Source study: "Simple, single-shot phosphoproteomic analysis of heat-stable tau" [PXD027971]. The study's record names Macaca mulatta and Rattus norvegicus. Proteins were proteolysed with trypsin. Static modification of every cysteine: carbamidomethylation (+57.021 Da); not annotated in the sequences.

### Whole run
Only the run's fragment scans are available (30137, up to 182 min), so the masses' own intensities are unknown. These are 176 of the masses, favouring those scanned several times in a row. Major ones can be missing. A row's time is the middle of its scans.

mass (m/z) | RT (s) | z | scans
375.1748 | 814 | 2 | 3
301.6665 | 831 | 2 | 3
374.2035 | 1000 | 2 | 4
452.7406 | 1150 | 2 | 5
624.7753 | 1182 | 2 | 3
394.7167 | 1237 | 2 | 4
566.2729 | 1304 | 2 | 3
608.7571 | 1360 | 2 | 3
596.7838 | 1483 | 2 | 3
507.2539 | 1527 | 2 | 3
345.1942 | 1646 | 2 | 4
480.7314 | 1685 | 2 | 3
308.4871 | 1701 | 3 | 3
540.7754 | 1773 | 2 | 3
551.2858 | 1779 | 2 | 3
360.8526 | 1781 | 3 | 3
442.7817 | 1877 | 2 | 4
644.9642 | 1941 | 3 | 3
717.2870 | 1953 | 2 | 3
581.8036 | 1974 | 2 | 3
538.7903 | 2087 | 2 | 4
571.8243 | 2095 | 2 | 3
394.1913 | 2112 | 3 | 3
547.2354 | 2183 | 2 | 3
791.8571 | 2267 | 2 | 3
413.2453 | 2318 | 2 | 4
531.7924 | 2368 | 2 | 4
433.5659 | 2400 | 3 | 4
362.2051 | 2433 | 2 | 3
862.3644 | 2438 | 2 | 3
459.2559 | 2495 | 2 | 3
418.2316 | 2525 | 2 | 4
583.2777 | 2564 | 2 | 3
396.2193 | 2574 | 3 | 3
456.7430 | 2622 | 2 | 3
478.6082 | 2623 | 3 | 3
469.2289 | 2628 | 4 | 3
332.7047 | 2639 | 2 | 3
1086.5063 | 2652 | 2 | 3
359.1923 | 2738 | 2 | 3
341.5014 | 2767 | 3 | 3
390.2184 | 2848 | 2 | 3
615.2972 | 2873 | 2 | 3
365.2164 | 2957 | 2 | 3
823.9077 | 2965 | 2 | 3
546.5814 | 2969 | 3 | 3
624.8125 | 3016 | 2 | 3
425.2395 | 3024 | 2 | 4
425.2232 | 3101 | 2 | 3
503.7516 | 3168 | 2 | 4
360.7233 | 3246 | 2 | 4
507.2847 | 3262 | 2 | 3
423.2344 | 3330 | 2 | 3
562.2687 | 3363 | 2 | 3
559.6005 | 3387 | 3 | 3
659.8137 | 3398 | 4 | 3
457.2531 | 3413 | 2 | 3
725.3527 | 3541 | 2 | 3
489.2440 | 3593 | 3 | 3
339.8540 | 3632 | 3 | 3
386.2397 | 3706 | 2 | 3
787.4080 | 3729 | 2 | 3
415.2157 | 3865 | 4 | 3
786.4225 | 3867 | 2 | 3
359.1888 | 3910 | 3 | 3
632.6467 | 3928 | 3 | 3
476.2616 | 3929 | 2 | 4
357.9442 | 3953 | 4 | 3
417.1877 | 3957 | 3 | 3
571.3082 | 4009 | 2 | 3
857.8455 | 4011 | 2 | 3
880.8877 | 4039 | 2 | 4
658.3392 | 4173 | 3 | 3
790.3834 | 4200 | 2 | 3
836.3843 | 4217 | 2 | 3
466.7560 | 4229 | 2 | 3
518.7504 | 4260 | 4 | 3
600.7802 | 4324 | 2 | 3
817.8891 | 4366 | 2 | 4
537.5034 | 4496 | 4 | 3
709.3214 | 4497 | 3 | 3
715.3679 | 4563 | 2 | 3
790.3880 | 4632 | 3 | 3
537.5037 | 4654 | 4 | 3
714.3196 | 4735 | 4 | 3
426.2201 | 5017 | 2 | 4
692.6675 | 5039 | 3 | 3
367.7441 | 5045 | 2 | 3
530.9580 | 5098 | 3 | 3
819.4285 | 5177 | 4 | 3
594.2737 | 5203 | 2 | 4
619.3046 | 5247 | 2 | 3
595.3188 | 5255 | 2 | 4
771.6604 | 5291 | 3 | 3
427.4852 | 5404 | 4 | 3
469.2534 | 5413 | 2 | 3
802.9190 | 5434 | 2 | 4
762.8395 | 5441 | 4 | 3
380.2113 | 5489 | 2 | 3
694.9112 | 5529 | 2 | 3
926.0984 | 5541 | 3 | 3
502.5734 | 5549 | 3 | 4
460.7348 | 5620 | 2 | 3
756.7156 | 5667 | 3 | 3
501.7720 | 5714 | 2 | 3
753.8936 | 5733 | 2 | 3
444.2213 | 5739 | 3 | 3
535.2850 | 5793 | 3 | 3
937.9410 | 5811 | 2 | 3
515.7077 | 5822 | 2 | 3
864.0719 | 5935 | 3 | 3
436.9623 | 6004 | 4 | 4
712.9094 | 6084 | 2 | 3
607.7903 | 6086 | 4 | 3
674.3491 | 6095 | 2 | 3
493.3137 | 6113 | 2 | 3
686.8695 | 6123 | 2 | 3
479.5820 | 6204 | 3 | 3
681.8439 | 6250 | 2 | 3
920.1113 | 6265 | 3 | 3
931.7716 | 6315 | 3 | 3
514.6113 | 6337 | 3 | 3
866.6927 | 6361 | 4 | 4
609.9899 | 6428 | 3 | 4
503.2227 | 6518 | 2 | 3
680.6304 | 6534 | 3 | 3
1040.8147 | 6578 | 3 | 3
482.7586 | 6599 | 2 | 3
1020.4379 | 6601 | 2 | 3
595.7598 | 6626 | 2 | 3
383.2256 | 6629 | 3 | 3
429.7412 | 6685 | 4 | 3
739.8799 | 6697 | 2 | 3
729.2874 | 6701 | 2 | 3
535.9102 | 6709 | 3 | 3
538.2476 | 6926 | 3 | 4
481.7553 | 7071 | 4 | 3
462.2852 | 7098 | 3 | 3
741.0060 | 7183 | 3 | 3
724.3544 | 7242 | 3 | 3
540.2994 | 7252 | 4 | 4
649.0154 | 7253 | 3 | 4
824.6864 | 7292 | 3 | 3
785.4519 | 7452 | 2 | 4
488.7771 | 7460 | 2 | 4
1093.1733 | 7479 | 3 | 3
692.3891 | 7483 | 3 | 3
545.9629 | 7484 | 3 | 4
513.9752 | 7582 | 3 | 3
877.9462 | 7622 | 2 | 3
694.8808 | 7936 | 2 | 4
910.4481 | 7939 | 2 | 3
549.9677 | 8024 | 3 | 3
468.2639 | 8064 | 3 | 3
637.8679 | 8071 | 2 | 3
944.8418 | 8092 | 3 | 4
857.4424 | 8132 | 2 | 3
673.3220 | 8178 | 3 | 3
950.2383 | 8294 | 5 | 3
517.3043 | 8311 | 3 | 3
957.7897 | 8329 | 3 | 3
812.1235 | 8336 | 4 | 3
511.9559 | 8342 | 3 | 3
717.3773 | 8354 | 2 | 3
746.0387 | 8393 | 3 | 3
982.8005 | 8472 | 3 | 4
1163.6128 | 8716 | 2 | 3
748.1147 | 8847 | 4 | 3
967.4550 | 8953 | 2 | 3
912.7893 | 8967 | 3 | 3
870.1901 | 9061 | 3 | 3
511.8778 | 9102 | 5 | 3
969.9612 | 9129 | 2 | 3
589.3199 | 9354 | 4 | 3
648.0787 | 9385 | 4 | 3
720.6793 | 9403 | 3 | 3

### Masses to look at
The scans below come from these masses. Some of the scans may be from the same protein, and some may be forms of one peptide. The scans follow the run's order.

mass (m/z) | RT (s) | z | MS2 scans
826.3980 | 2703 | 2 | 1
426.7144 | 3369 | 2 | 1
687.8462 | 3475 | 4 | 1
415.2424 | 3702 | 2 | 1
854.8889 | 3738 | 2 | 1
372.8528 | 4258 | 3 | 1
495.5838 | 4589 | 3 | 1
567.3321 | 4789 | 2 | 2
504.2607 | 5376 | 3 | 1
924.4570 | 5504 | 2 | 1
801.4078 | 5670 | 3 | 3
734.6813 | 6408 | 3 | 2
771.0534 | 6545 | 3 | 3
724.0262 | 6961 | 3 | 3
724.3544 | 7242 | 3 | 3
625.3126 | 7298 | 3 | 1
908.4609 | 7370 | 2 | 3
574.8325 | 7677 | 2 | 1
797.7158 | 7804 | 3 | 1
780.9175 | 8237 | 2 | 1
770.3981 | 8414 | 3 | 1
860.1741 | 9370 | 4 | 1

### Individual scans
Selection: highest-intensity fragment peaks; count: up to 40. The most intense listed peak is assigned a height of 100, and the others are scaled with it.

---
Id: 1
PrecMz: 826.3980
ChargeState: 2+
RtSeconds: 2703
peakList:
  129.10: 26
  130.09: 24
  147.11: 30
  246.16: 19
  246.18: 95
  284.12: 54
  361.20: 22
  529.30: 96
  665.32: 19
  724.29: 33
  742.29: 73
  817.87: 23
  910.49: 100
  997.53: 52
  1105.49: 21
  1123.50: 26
First choice: ETGTEHSPGVQPADVK (0.90)
Explained peaks:
129.10,y1-H2O
130.09,y1-NH3
147.11,y1
246.18,y2
284.12,int. PAD
361.20,y3
529.30,y5
724.29,b7-H2O
742.29,b7
817.87,parent-NH3^2
910.49,y9
997.53,y10
1105.49,b11-H2O
1123.50,b11

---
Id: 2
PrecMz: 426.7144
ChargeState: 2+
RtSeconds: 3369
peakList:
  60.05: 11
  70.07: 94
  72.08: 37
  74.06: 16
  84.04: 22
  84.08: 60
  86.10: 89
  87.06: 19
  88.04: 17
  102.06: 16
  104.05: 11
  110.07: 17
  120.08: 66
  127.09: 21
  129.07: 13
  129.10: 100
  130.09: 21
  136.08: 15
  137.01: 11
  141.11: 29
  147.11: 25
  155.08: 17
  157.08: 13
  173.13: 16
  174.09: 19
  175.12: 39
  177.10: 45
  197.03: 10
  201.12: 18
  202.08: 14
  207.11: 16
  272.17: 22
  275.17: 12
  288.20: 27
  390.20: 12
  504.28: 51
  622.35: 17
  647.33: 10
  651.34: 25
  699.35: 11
First choice: NSFSEIR (0.98)
Explained peaks:
60.05,S immonium
84.04,E-H2O immonium
86.10,L/I immonium
87.06,a1
102.06,E immonium
120.08,F immonium
174.09,a2
175.12,y1
202.08,b2
288.20,y2
504.28,y4
651.34,y5

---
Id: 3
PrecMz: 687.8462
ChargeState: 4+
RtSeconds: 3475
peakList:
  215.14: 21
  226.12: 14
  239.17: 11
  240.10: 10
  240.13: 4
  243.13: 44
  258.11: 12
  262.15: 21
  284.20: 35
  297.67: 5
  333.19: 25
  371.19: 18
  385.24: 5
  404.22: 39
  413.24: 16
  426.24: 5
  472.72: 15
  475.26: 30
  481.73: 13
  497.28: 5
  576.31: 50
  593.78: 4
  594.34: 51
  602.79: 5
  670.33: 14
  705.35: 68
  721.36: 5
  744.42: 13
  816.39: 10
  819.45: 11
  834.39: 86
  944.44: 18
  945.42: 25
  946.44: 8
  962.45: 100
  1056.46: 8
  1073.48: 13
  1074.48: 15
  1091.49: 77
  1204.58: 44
First choice: no peptide assigned
A peptide near this m/z would explain some peaks: AVLEQEETAAASR (2+, m/z 687.85): y2 262.15, b3 284.20, y3 333.19, y4 404.22, b4 413.24, y5 475.26, y6 576.31, y7 705.35, y8 834.39, y9 962.45, y10 1091.49, y11 1204.58

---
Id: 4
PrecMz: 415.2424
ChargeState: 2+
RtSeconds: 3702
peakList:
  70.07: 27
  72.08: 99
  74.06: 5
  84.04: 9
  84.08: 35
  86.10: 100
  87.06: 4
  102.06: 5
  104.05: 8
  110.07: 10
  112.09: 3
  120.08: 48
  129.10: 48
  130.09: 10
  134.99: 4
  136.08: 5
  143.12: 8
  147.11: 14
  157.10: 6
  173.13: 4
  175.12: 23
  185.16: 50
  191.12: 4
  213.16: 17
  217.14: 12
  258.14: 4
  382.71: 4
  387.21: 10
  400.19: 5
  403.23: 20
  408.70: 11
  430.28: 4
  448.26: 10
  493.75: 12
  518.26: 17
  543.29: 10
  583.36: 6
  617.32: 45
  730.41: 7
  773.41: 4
First choice: VLVDVER (0.85) or anything else (0.15)
Explained peaks:
72.08,V immonium
84.04,E-H2O immonium
86.10,L/I immonium
102.06,E immonium
112.09,R-NH3 immonium
175.12,y1
185.16,a2
213.16,b2
403.23,y3
518.26,y4
617.32,y5
730.41,y6

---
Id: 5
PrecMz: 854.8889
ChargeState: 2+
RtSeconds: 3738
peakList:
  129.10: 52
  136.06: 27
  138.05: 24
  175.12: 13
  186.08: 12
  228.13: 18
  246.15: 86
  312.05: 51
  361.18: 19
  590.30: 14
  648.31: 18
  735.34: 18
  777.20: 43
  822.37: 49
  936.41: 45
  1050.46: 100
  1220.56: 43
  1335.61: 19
First choice: INM(ox)NGINNSSGMVDAR (0.99)
Explained peaks:
175.12,y1
228.13,b2
246.15,y2
361.18,y3
648.31,y6
735.34,y7
822.37,y8
936.41,y9
1050.46,y10
1220.56,y12

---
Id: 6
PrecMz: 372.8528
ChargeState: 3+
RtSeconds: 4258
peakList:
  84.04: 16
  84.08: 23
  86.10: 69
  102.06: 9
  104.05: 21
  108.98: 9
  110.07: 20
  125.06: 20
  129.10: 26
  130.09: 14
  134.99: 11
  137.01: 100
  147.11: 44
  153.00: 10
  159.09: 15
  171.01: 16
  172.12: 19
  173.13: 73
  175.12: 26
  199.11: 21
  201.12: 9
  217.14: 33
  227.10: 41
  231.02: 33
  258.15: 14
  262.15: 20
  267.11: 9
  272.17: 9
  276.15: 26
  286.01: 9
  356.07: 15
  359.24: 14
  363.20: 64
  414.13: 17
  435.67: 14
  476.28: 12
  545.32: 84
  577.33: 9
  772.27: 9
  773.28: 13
First choice: SWHETLTSR (0.99)
Explained peaks:
84.04,E-H2O immonium
86.10,L/I immonium
102.06,E immonium
110.07,H immonium
159.09,W immonium
175.12,y1
262.15,y2
363.20,y3
476.28,y4
577.33,y5

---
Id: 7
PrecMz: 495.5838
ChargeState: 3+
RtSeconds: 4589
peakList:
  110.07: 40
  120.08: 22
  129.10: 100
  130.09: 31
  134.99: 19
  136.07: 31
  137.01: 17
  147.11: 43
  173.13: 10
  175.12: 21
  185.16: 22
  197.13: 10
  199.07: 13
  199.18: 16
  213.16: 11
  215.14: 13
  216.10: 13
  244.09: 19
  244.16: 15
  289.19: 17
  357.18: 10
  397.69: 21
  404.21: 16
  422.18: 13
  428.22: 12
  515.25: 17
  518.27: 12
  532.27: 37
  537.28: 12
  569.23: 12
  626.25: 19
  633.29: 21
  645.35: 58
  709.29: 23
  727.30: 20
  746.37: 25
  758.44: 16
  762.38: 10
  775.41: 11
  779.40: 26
First choice: HGASSEGTLLQDAAK (0.99)
Explained peaks:
110.07,H immonium
129.10,y1-H2O
130.09,y1-NH3
147.11,y1
197.13,int. TL-H2O
215.14,int. TL
216.10,int. GAS
244.09,int. QD
289.19,y3
357.18,int. LQD
404.21,y4
422.18,b5-H2O
515.25,y5-NH3
532.27,y5
569.23,b6
626.25,b7
645.35,y6
709.29,b8-H2O
727.30,b8
758.44,y7

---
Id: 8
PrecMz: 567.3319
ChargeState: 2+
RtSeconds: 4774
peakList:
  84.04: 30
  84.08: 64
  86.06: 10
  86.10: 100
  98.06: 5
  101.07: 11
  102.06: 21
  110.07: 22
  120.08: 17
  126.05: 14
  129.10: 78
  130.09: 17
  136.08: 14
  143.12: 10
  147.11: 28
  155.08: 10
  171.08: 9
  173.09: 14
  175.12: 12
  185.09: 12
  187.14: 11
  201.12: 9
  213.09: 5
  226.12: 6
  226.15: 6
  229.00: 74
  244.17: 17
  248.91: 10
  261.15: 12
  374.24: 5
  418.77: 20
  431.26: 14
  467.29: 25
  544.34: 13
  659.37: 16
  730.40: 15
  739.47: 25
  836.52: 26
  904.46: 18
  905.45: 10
First choice: EAPPPALLTPK (0.99)
Explained peaks:
84.04,E-H2O immonium
84.08,K-NH3 immonium
86.10,L/I immonium
102.06,a1
129.10,y1-H2O
130.09,y1-NH3
147.11,y1
173.09,a2
226.15,y2-H2O
244.17,y2
418.77,y8^2
467.29,y9^2
739.47,y7
836.52,y8

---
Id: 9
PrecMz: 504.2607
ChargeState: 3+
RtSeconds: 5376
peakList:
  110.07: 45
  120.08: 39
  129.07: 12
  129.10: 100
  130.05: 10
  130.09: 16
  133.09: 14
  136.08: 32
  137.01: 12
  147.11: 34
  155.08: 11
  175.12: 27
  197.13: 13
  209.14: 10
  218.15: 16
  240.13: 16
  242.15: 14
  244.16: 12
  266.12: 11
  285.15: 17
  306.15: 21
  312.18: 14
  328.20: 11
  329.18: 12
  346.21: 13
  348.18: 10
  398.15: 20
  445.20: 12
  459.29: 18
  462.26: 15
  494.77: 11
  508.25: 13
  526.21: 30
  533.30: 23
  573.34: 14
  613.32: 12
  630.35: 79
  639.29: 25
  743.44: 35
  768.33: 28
First choice: MEHQLELGNLQAK (0.99)
Explained peaks:
110.07,H immonium
129.10,y1-H2O
130.09,y1-NH3
147.11,y1
218.15,y2
242.15,int. QL
266.12,int. HQ
285.15,int. LGN
328.20,y3-H2O
329.18,y3-NH3
346.21,y3
398.15,b3
459.29,y4
508.25,int. EHQL
526.21,b4
573.34,y5
613.32,y6-NH3
630.35,y6
639.29,b5
743.44,y7
768.33,b6

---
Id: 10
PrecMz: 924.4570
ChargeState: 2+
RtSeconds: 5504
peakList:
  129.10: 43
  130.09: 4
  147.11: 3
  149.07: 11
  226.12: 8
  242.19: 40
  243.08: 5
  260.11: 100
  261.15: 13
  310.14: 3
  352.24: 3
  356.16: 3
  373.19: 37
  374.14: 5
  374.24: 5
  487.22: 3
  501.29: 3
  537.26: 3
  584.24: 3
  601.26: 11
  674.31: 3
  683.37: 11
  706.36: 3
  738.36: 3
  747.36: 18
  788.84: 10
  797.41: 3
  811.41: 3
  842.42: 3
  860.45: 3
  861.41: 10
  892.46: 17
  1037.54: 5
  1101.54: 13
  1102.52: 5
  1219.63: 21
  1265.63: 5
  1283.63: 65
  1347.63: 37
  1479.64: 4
First choice: MQLKPM(ox)EINPEM(ox)LNK (0.99)
Explained peaks:
129.10,y1-H2O
130.09,y1-NH3
147.11,y1
242.19,int. LK
243.08,b2-NH3
260.11,b2
261.15,y2
356.16,b3-NH3
373.19,b3
374.14,int. PM(ox)E
374.24,y3
487.22,int. PM(ox)EI
501.29,b4
601.26,int. PM(ox)EIN
674.31,y11^2
683.37,y6-CH4SO
706.36,y12-CH4SO^2
738.36,y12^2
747.36,y6
797.41,y7-CH4SO
861.41,y7
892.46,parent-CH4SO^2
1037.54,b9-CH4SO
1101.54,b9
1283.63,y11-CH4SO
1347.63,y11

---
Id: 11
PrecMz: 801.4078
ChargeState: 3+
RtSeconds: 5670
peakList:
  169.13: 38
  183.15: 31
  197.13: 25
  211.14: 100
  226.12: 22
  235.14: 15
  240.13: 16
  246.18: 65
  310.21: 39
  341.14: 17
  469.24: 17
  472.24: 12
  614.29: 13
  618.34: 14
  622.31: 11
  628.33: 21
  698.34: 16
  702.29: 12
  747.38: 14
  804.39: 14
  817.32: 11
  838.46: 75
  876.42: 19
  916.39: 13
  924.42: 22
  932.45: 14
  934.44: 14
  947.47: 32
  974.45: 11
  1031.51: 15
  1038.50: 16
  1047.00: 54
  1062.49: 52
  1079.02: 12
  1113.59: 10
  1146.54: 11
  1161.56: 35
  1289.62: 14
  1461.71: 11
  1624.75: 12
First choice: IPVPQDKYTAQVDAEEKEDVK (0.99)
Explained peaks:
169.13,int. PV-CO
183.15,a2
197.13,int. PV
211.14,b2
226.12,int. PQ
246.18,y2
310.21,b3
341.14,int. PQD
469.24,int. PQDK
472.24,y4-H2O
618.34,y5
698.34,y18^3
747.38,y6
876.42,y7
934.44,y16^2
947.47,y8
1038.50,y18-NH3^2
1047.00,y18^2
1062.49,y9
1079.02,b19^2
1113.59,b10
1161.56,y10
1289.62,y11
1461.71,y13
1624.75,y14

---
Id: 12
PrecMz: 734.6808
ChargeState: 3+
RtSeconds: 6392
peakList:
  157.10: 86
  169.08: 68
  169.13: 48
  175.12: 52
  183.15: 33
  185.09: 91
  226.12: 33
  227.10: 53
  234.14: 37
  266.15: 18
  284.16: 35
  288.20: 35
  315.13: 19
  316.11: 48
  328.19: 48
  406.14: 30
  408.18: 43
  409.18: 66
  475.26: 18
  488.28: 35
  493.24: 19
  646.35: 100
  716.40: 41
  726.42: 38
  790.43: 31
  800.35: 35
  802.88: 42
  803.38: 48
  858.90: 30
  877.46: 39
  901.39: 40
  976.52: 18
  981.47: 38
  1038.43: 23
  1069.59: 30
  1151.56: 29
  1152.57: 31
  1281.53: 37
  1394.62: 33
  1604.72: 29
First choice: SPVGEQPILNEHTFCAGMSK (0.99)
Explained peaks:
157.10,a2
185.09,b2
234.14,y2
266.15,b3-H2O
284.16,b3
315.13,int. GEQ
493.24,y5
800.35,y7
802.88,y14^2
803.38,y14^2 iso1
901.39,y8
1281.53,y11
1394.62,y12

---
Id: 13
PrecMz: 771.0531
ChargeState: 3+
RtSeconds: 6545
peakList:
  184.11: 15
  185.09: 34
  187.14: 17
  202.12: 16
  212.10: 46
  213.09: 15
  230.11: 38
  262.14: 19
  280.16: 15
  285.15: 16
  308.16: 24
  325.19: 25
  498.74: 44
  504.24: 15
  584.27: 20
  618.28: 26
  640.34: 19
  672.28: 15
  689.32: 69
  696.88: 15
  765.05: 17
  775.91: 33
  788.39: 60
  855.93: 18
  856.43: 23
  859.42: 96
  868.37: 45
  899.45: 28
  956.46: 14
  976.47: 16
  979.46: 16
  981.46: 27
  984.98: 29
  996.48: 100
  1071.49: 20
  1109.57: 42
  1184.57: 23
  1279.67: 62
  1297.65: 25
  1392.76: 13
First choice: QTIGNSCGTIGLIHAVANNQDK (0.99)
Explained peaks:
202.12,a2
212.10,b2-H2O
213.09,b2-NH3
230.11,b2
262.14,y2
285.15,int. IGN
325.19,b3-H2O
498.74,y9^2
504.24,y4
584.27,b6-NH3
618.28,y5
640.34,y12^2
689.32,y6
696.88,y13^2
765.05,parent-H2O^3
775.91,y15^2
788.39,y7
855.93,y16^2
856.43,y16^2 iso1
859.42,y8
899.45,y17^2
956.46,y18^2
976.47,y19-NH3^2
979.46,y9-NH3
984.98,y19^2
996.48,y9
1071.49,b11-H2O
1109.57,y10
1184.57,b12-H2O
1279.67,y12
1297.65,b13-H2O
1392.76,y13

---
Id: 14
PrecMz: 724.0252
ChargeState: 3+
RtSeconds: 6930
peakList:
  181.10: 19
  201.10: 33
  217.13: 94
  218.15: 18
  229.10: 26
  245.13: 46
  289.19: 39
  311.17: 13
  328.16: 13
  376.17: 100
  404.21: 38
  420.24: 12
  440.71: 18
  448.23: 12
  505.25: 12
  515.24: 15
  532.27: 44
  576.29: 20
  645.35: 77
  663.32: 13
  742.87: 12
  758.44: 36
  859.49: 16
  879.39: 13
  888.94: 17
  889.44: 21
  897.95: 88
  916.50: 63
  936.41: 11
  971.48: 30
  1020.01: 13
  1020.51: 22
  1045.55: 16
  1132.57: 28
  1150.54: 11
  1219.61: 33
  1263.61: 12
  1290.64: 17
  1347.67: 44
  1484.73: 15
Compared with scan 7, this peptide measures about 685.32 Da heavier. Shared peaks include scan 7's y3, y4, y5, y6 and y7.
First choice: MPFPVNHGASSEGTLLQDAAK (0.99)
Explained peaks:
201.10,a2
217.13,int. PF-CO
218.15,y2
229.10,b2
245.13,int. PF
289.19,y3
311.17,int. PVN
376.17,b3
404.21,y4
440.71,b8^2
448.23,int. PVNH
505.25,int. PVNHG
515.24,y5-NH3
532.27,y5
576.29,int. PVNHGA
645.35,y6
742.87,y15^2
758.44,y7
859.49,y8
888.94,y18-H2O^2
889.44,y18-NH3^2
897.95,y18^2
916.50,y9
971.48,y19^2
1020.01,y20^2
1045.55,y10
1132.57,y11
1219.61,y12
1290.64,y13
1347.67,y14
1484.73,y15

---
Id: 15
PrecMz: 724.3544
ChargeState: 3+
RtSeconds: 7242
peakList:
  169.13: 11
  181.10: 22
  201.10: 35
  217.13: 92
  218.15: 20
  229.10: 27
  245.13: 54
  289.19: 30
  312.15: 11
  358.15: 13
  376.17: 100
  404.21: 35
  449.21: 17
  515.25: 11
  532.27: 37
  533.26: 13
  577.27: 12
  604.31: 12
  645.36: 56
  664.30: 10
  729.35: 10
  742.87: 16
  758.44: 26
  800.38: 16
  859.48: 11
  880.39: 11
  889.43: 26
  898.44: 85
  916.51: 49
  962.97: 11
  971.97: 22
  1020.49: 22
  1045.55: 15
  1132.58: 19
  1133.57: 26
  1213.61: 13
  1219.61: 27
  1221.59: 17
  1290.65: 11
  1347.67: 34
Relative to scan 14, this peptide measures about 0.99 Da heavier. The peaks in common include scan 14's y8, y9, y10, y11, y12, y13, y14 and y15^2. Shifted by that mass, divided by the ion's charge: that scan's y18^2 to 898.44, y19^2 to 971.97.
First choice: MPFPVN(deam)HGASSEGTLLQDAAK (0.98)
Explained peaks:
201.10,a2
217.13,int. PF-CO
218.15,y2
229.10,b2
245.13,int. PF
289.19,y3
312.15,int. PVN(deam)
358.15,b3-H2O
376.17,b3
404.21,y4
449.21,int. PVN(deam)H
515.25,y5-NH3
532.27,y5
577.27,int. PVN(deam)HGA
645.36,y6
742.87,y15^2
758.44,y7
800.38,y16^2
859.48,y8
889.43,y18-H2O^2
898.44,y18^2
916.51,y9
962.97,y19-H2O^2
971.97,y19^2
1045.55,y10
1132.58,y11
1219.61,y12
1290.65,y13
1347.67,y14

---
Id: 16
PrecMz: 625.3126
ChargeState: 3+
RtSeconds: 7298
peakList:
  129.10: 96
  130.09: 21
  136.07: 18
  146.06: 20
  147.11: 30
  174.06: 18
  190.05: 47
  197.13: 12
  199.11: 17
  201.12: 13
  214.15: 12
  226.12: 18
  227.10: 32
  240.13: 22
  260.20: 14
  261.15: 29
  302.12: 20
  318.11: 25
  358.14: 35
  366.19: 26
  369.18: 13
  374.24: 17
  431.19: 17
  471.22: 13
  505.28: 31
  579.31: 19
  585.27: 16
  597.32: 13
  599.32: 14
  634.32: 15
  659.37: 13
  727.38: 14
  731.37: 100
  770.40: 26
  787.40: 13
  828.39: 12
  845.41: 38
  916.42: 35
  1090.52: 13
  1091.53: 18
Relative to scan 10, this peptide measures about 26.02 Da heavier. The peaks in common include that scan's y1, y2 and y3.
First choice: (ac)-M(ox)QLKPMEINPEMLNK (0.95)
Explained peaks:
129.10,y1-H2O
130.09,y1-NH3
147.11,y1
190.05,b1
199.11,int. PE-CO
227.10,int. PE
261.15,y2
318.11,b2
358.14,int. PME
366.19,y6^2
374.24,y3
431.19,b3
471.22,int. PMEI
505.28,y4
585.27,int. PMEIN
634.32,y5
731.37,y6
770.40,y13-NH3^2
828.39,y7-NH3
845.41,y7
916.42,b7

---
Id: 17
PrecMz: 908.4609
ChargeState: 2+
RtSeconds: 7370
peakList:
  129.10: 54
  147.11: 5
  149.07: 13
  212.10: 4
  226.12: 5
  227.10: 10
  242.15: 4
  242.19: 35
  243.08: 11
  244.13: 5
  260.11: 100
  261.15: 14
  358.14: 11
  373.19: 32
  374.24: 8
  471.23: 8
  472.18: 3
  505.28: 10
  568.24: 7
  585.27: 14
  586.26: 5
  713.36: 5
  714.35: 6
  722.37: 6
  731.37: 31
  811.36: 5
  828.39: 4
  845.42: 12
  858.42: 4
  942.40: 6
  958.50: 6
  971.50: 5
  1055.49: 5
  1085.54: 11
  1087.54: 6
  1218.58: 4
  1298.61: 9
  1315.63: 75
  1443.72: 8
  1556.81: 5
Relative to scan 10, this peptide measures about 31.99 Da lighter. The peaks in common include that scan's b2, b3, y1, y2 and y3. Shifted by that mass, divided by the ion's charge: that scan's y11 to 1315.63, y12^2 to 722.37.
First choice: MQLKPMEINPEMLNK (0.99)
Explained peaks:
129.10,y1-H2O
147.11,y1
212.10,int. NP
227.10,int. PE
242.15,int. QL
242.19,int. LK
243.08,b2-NH3
244.13,y2-NH3
260.11,b2
261.15,y2
358.14,int. PME
373.19,b3
374.24,y3
471.23,int. PMEI
505.28,y4
585.27,int. PMEIN
713.36,y6-H2O
714.35,y6-NH3
722.37,y12^2
731.37,y6
828.39,y7-NH3
845.42,y7
858.42,b7
958.50,y8
971.50,b8
1085.54,b9
1087.54,y9
1218.58,y10
1298.61,y11-NH3
1315.63,y11
1443.72,y12
1556.81,y13

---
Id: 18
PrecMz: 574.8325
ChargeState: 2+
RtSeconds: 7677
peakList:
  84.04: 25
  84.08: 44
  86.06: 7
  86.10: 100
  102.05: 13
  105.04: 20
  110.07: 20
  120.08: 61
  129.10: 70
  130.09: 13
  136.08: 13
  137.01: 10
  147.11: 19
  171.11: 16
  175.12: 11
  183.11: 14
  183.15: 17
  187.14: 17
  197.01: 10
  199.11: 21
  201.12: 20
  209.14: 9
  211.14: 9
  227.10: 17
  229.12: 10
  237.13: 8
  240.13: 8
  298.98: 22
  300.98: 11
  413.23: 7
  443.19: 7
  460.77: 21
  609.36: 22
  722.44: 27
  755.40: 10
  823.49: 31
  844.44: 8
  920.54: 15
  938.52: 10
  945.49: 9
First choice: LDPTITTFLK (0.99)
Explained peaks:
84.08,K-NH3 immonium
86.10,L/I immonium
120.08,F immonium
129.10,y1-H2O
130.09,y1-NH3
147.11,y1
171.11,int. PT-CO
199.11,int. PT
201.12,a2
229.12,b2
460.77,y8^2
609.36,y5
722.44,y6
823.49,y7
920.54,y8

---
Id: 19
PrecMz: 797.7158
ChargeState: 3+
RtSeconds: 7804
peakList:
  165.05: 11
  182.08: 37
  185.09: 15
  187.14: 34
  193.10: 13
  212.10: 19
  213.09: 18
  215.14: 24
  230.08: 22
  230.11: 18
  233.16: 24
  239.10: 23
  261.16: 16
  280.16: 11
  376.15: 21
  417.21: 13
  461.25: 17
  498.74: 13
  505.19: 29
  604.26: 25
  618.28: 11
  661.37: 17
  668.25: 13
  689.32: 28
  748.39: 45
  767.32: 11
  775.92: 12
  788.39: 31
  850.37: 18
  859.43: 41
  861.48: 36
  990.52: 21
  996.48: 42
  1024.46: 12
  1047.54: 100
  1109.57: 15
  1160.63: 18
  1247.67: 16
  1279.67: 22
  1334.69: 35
Relative to scan 13, the neutral mass is about 79.99 Da heavier. Shared peaks include scan 13's y6, y7, y8, y9, y9^2, y10, y12 and y15^2.
First choice: QTIGNS(ph)CGTIGLIHAVANNQDK (0.85) or anything else (0.15)
Explained peaks:
212.10,b2-H2O
213.09,b2-NH3
230.11,b2
498.74,y9^2
618.28,y5
689.32,y6
775.92,y15^2
788.39,y7
859.43,y8
996.48,y9
1109.57,y10
1279.67,y12

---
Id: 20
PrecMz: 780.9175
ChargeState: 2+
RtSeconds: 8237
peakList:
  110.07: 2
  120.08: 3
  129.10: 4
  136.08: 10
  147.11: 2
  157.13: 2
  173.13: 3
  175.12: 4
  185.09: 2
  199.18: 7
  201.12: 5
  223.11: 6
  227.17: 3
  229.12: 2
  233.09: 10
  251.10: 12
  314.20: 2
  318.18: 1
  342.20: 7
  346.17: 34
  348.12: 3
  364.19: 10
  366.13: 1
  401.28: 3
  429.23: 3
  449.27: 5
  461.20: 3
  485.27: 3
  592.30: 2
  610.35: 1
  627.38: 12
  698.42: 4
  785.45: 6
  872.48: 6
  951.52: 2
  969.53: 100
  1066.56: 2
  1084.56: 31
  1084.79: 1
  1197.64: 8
First choice: YSLIDPSSAPELLR (0.99)
Explained peaks:
136.08,Y immonium
173.13,int. SL-CO
175.12,y1
185.09,int. PS
199.18,int. LI-CO
201.12,int. SL
223.11,a2
227.17,int. LI
229.12,int. ID
233.09,b2-H2O
251.10,b2
314.20,int. SLI
342.20,int. LID
346.17,b3-H2O
364.19,b3
401.28,y3
429.23,int. SLID
485.27,y9^2
592.30,b5
610.35,y5-NH3
627.38,y5
698.42,y6
785.45,y7
872.48,y8
951.52,y9-H2O
969.53,y9
1066.56,y10-H2O
1084.56,y10
1197.64,y11

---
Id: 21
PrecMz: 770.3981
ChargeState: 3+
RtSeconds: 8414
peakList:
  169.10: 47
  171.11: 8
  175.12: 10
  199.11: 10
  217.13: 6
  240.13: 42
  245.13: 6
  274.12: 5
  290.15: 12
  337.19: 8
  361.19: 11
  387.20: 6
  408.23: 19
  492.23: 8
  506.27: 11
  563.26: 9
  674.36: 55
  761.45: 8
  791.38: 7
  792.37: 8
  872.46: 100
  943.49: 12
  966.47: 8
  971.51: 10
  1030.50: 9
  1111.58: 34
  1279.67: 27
First choice: AAFAMALDPAAPAPAAPTPAPFSR (0.99)
Explained peaks:
169.10,int. PA
171.11,int. PT-CO
175.12,y1
199.11,int. PT
240.13,int. PAA
245.13,y4-NH3^2
274.12,int. AMA
290.15,b3
337.19,int. PAAP
361.19,b4
408.23,int. PAAPA
492.23,b5
506.27,y4
563.26,b6
674.36,y6
791.38,b8
872.46,y8
943.49,y9
966.47,y20-NH3^2
1030.50,b11
1111.58,y11
1279.67,y13

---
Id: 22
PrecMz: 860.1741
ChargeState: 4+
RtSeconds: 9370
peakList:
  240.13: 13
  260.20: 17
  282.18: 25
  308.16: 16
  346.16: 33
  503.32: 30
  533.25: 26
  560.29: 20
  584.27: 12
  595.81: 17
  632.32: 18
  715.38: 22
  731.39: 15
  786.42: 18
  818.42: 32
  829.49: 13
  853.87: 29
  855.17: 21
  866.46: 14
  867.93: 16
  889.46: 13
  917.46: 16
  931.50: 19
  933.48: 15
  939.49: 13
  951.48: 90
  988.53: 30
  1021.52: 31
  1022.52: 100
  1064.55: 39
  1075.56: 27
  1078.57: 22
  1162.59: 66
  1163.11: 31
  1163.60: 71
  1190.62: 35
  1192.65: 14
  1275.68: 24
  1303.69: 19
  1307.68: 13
First choice: QTIGNSCGT(ph)IGLIHAVANNQDKLGFEDGSVLK via the M+1 peak (0.50) or QTIGNS(ph)CGTIGLIHAVANNQDKLGFEDGSVLK via the M+1 peak (0.25) or QT(ph)IGNSCGTIGLIHAVANNQDKLGFEDGSVLK via the M+1 peak (0.15)
Explained peaks under the best match:
260.20,y2
503.32,y5
584.27,b6-NH3
867.93,y16^2
917.46,y17^2
951.48,y9
1021.52,y19^2
1064.55,y10
1163.11,y22^2
1192.65,y11
1307.68,y12

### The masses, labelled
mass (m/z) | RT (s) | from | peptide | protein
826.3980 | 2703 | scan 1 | ETGTEHSPGVQPADVK | Mth938 domain-containing protein (A0A8J8YAY0)
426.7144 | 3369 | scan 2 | NSFSEIR | CDKL5
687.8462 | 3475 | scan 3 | no label | -
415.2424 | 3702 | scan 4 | VLVDVER | SNRNP70
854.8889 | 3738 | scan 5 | INM(ox)NGINNSSGMVDAR | Ube2v2
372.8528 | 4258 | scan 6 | SWHETLTSR | ATP5PD
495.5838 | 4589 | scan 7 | HGASSEGTLLQDAAK | UCHL1
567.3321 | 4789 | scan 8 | EAPPPALLTPK | PRRC2A
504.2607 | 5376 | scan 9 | MEHQLELGNLQAK | CLIP2
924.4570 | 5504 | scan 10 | MQLKPM(ox)EINPEM(ox)LNK | UCHL1
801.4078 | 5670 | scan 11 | IPVPQDKYTAQVDAEEKEDVK | ATP5PD
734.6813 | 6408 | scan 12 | SPVGEQPILNEHTFCAGMSK | Peptidase S1 domain-containing protein (G7NQN4)
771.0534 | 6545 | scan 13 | QTIGNSCGTIGLIHAVANNQDK | UCHL1
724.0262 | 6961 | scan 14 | MPFPVNHGASSEGTLLQDAAK | UCHL1
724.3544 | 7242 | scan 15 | MPFPVN(deam)HGASSEGTLLQDAAK | UCHL1
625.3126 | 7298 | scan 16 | (ac)-M(ox)QLKPMEINPEMLNK | UCHL1
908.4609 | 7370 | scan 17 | MQLKPMEINPEMLNK | UCHL1
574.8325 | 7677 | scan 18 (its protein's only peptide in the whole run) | LDPTITTFLK | NDRG4 (rests on one peptide)
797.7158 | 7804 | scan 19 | QTIGNS(ph)CGTIGLIHAVANNQDK | UCHL1
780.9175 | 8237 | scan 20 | YSLIDPSSAPELLR | CLIP2
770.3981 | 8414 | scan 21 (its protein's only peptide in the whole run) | AAFAMALDPAAPAPAAPTPAPFSR | AATK (rests on one peptide)
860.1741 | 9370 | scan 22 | QTIGNSCGT(ph)IGLIHAVANNQDKLGFEDGSVLK via the M+1 peak (site uncertain) | UCHL1

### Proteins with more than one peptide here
- Scans 6 and 11: 2 peptides of ATP synthase peripheral stalk subunit d, mitochondrial (ATP5PD, F6PTU2). These scans cover residues 33-41 and 79-99 of its 161 residues.
- Scans 7, 10, 13, 14, 15, 16, 17, 19 and 22: 5 peptides of Ubiquitin carboxyl-terminal hydrolase (UCHL1, A0A1D5RBB0). These scans cover residues 121-135, 204-235 and 299-319 of its 343 residues.
- Scans 9 and 20: 2 peptides of CAP-Gly domain containing linker protein 2 (CLIP2, I2CUS1). These scans cover residues 658-670 and 972-985 of its 1046 residues.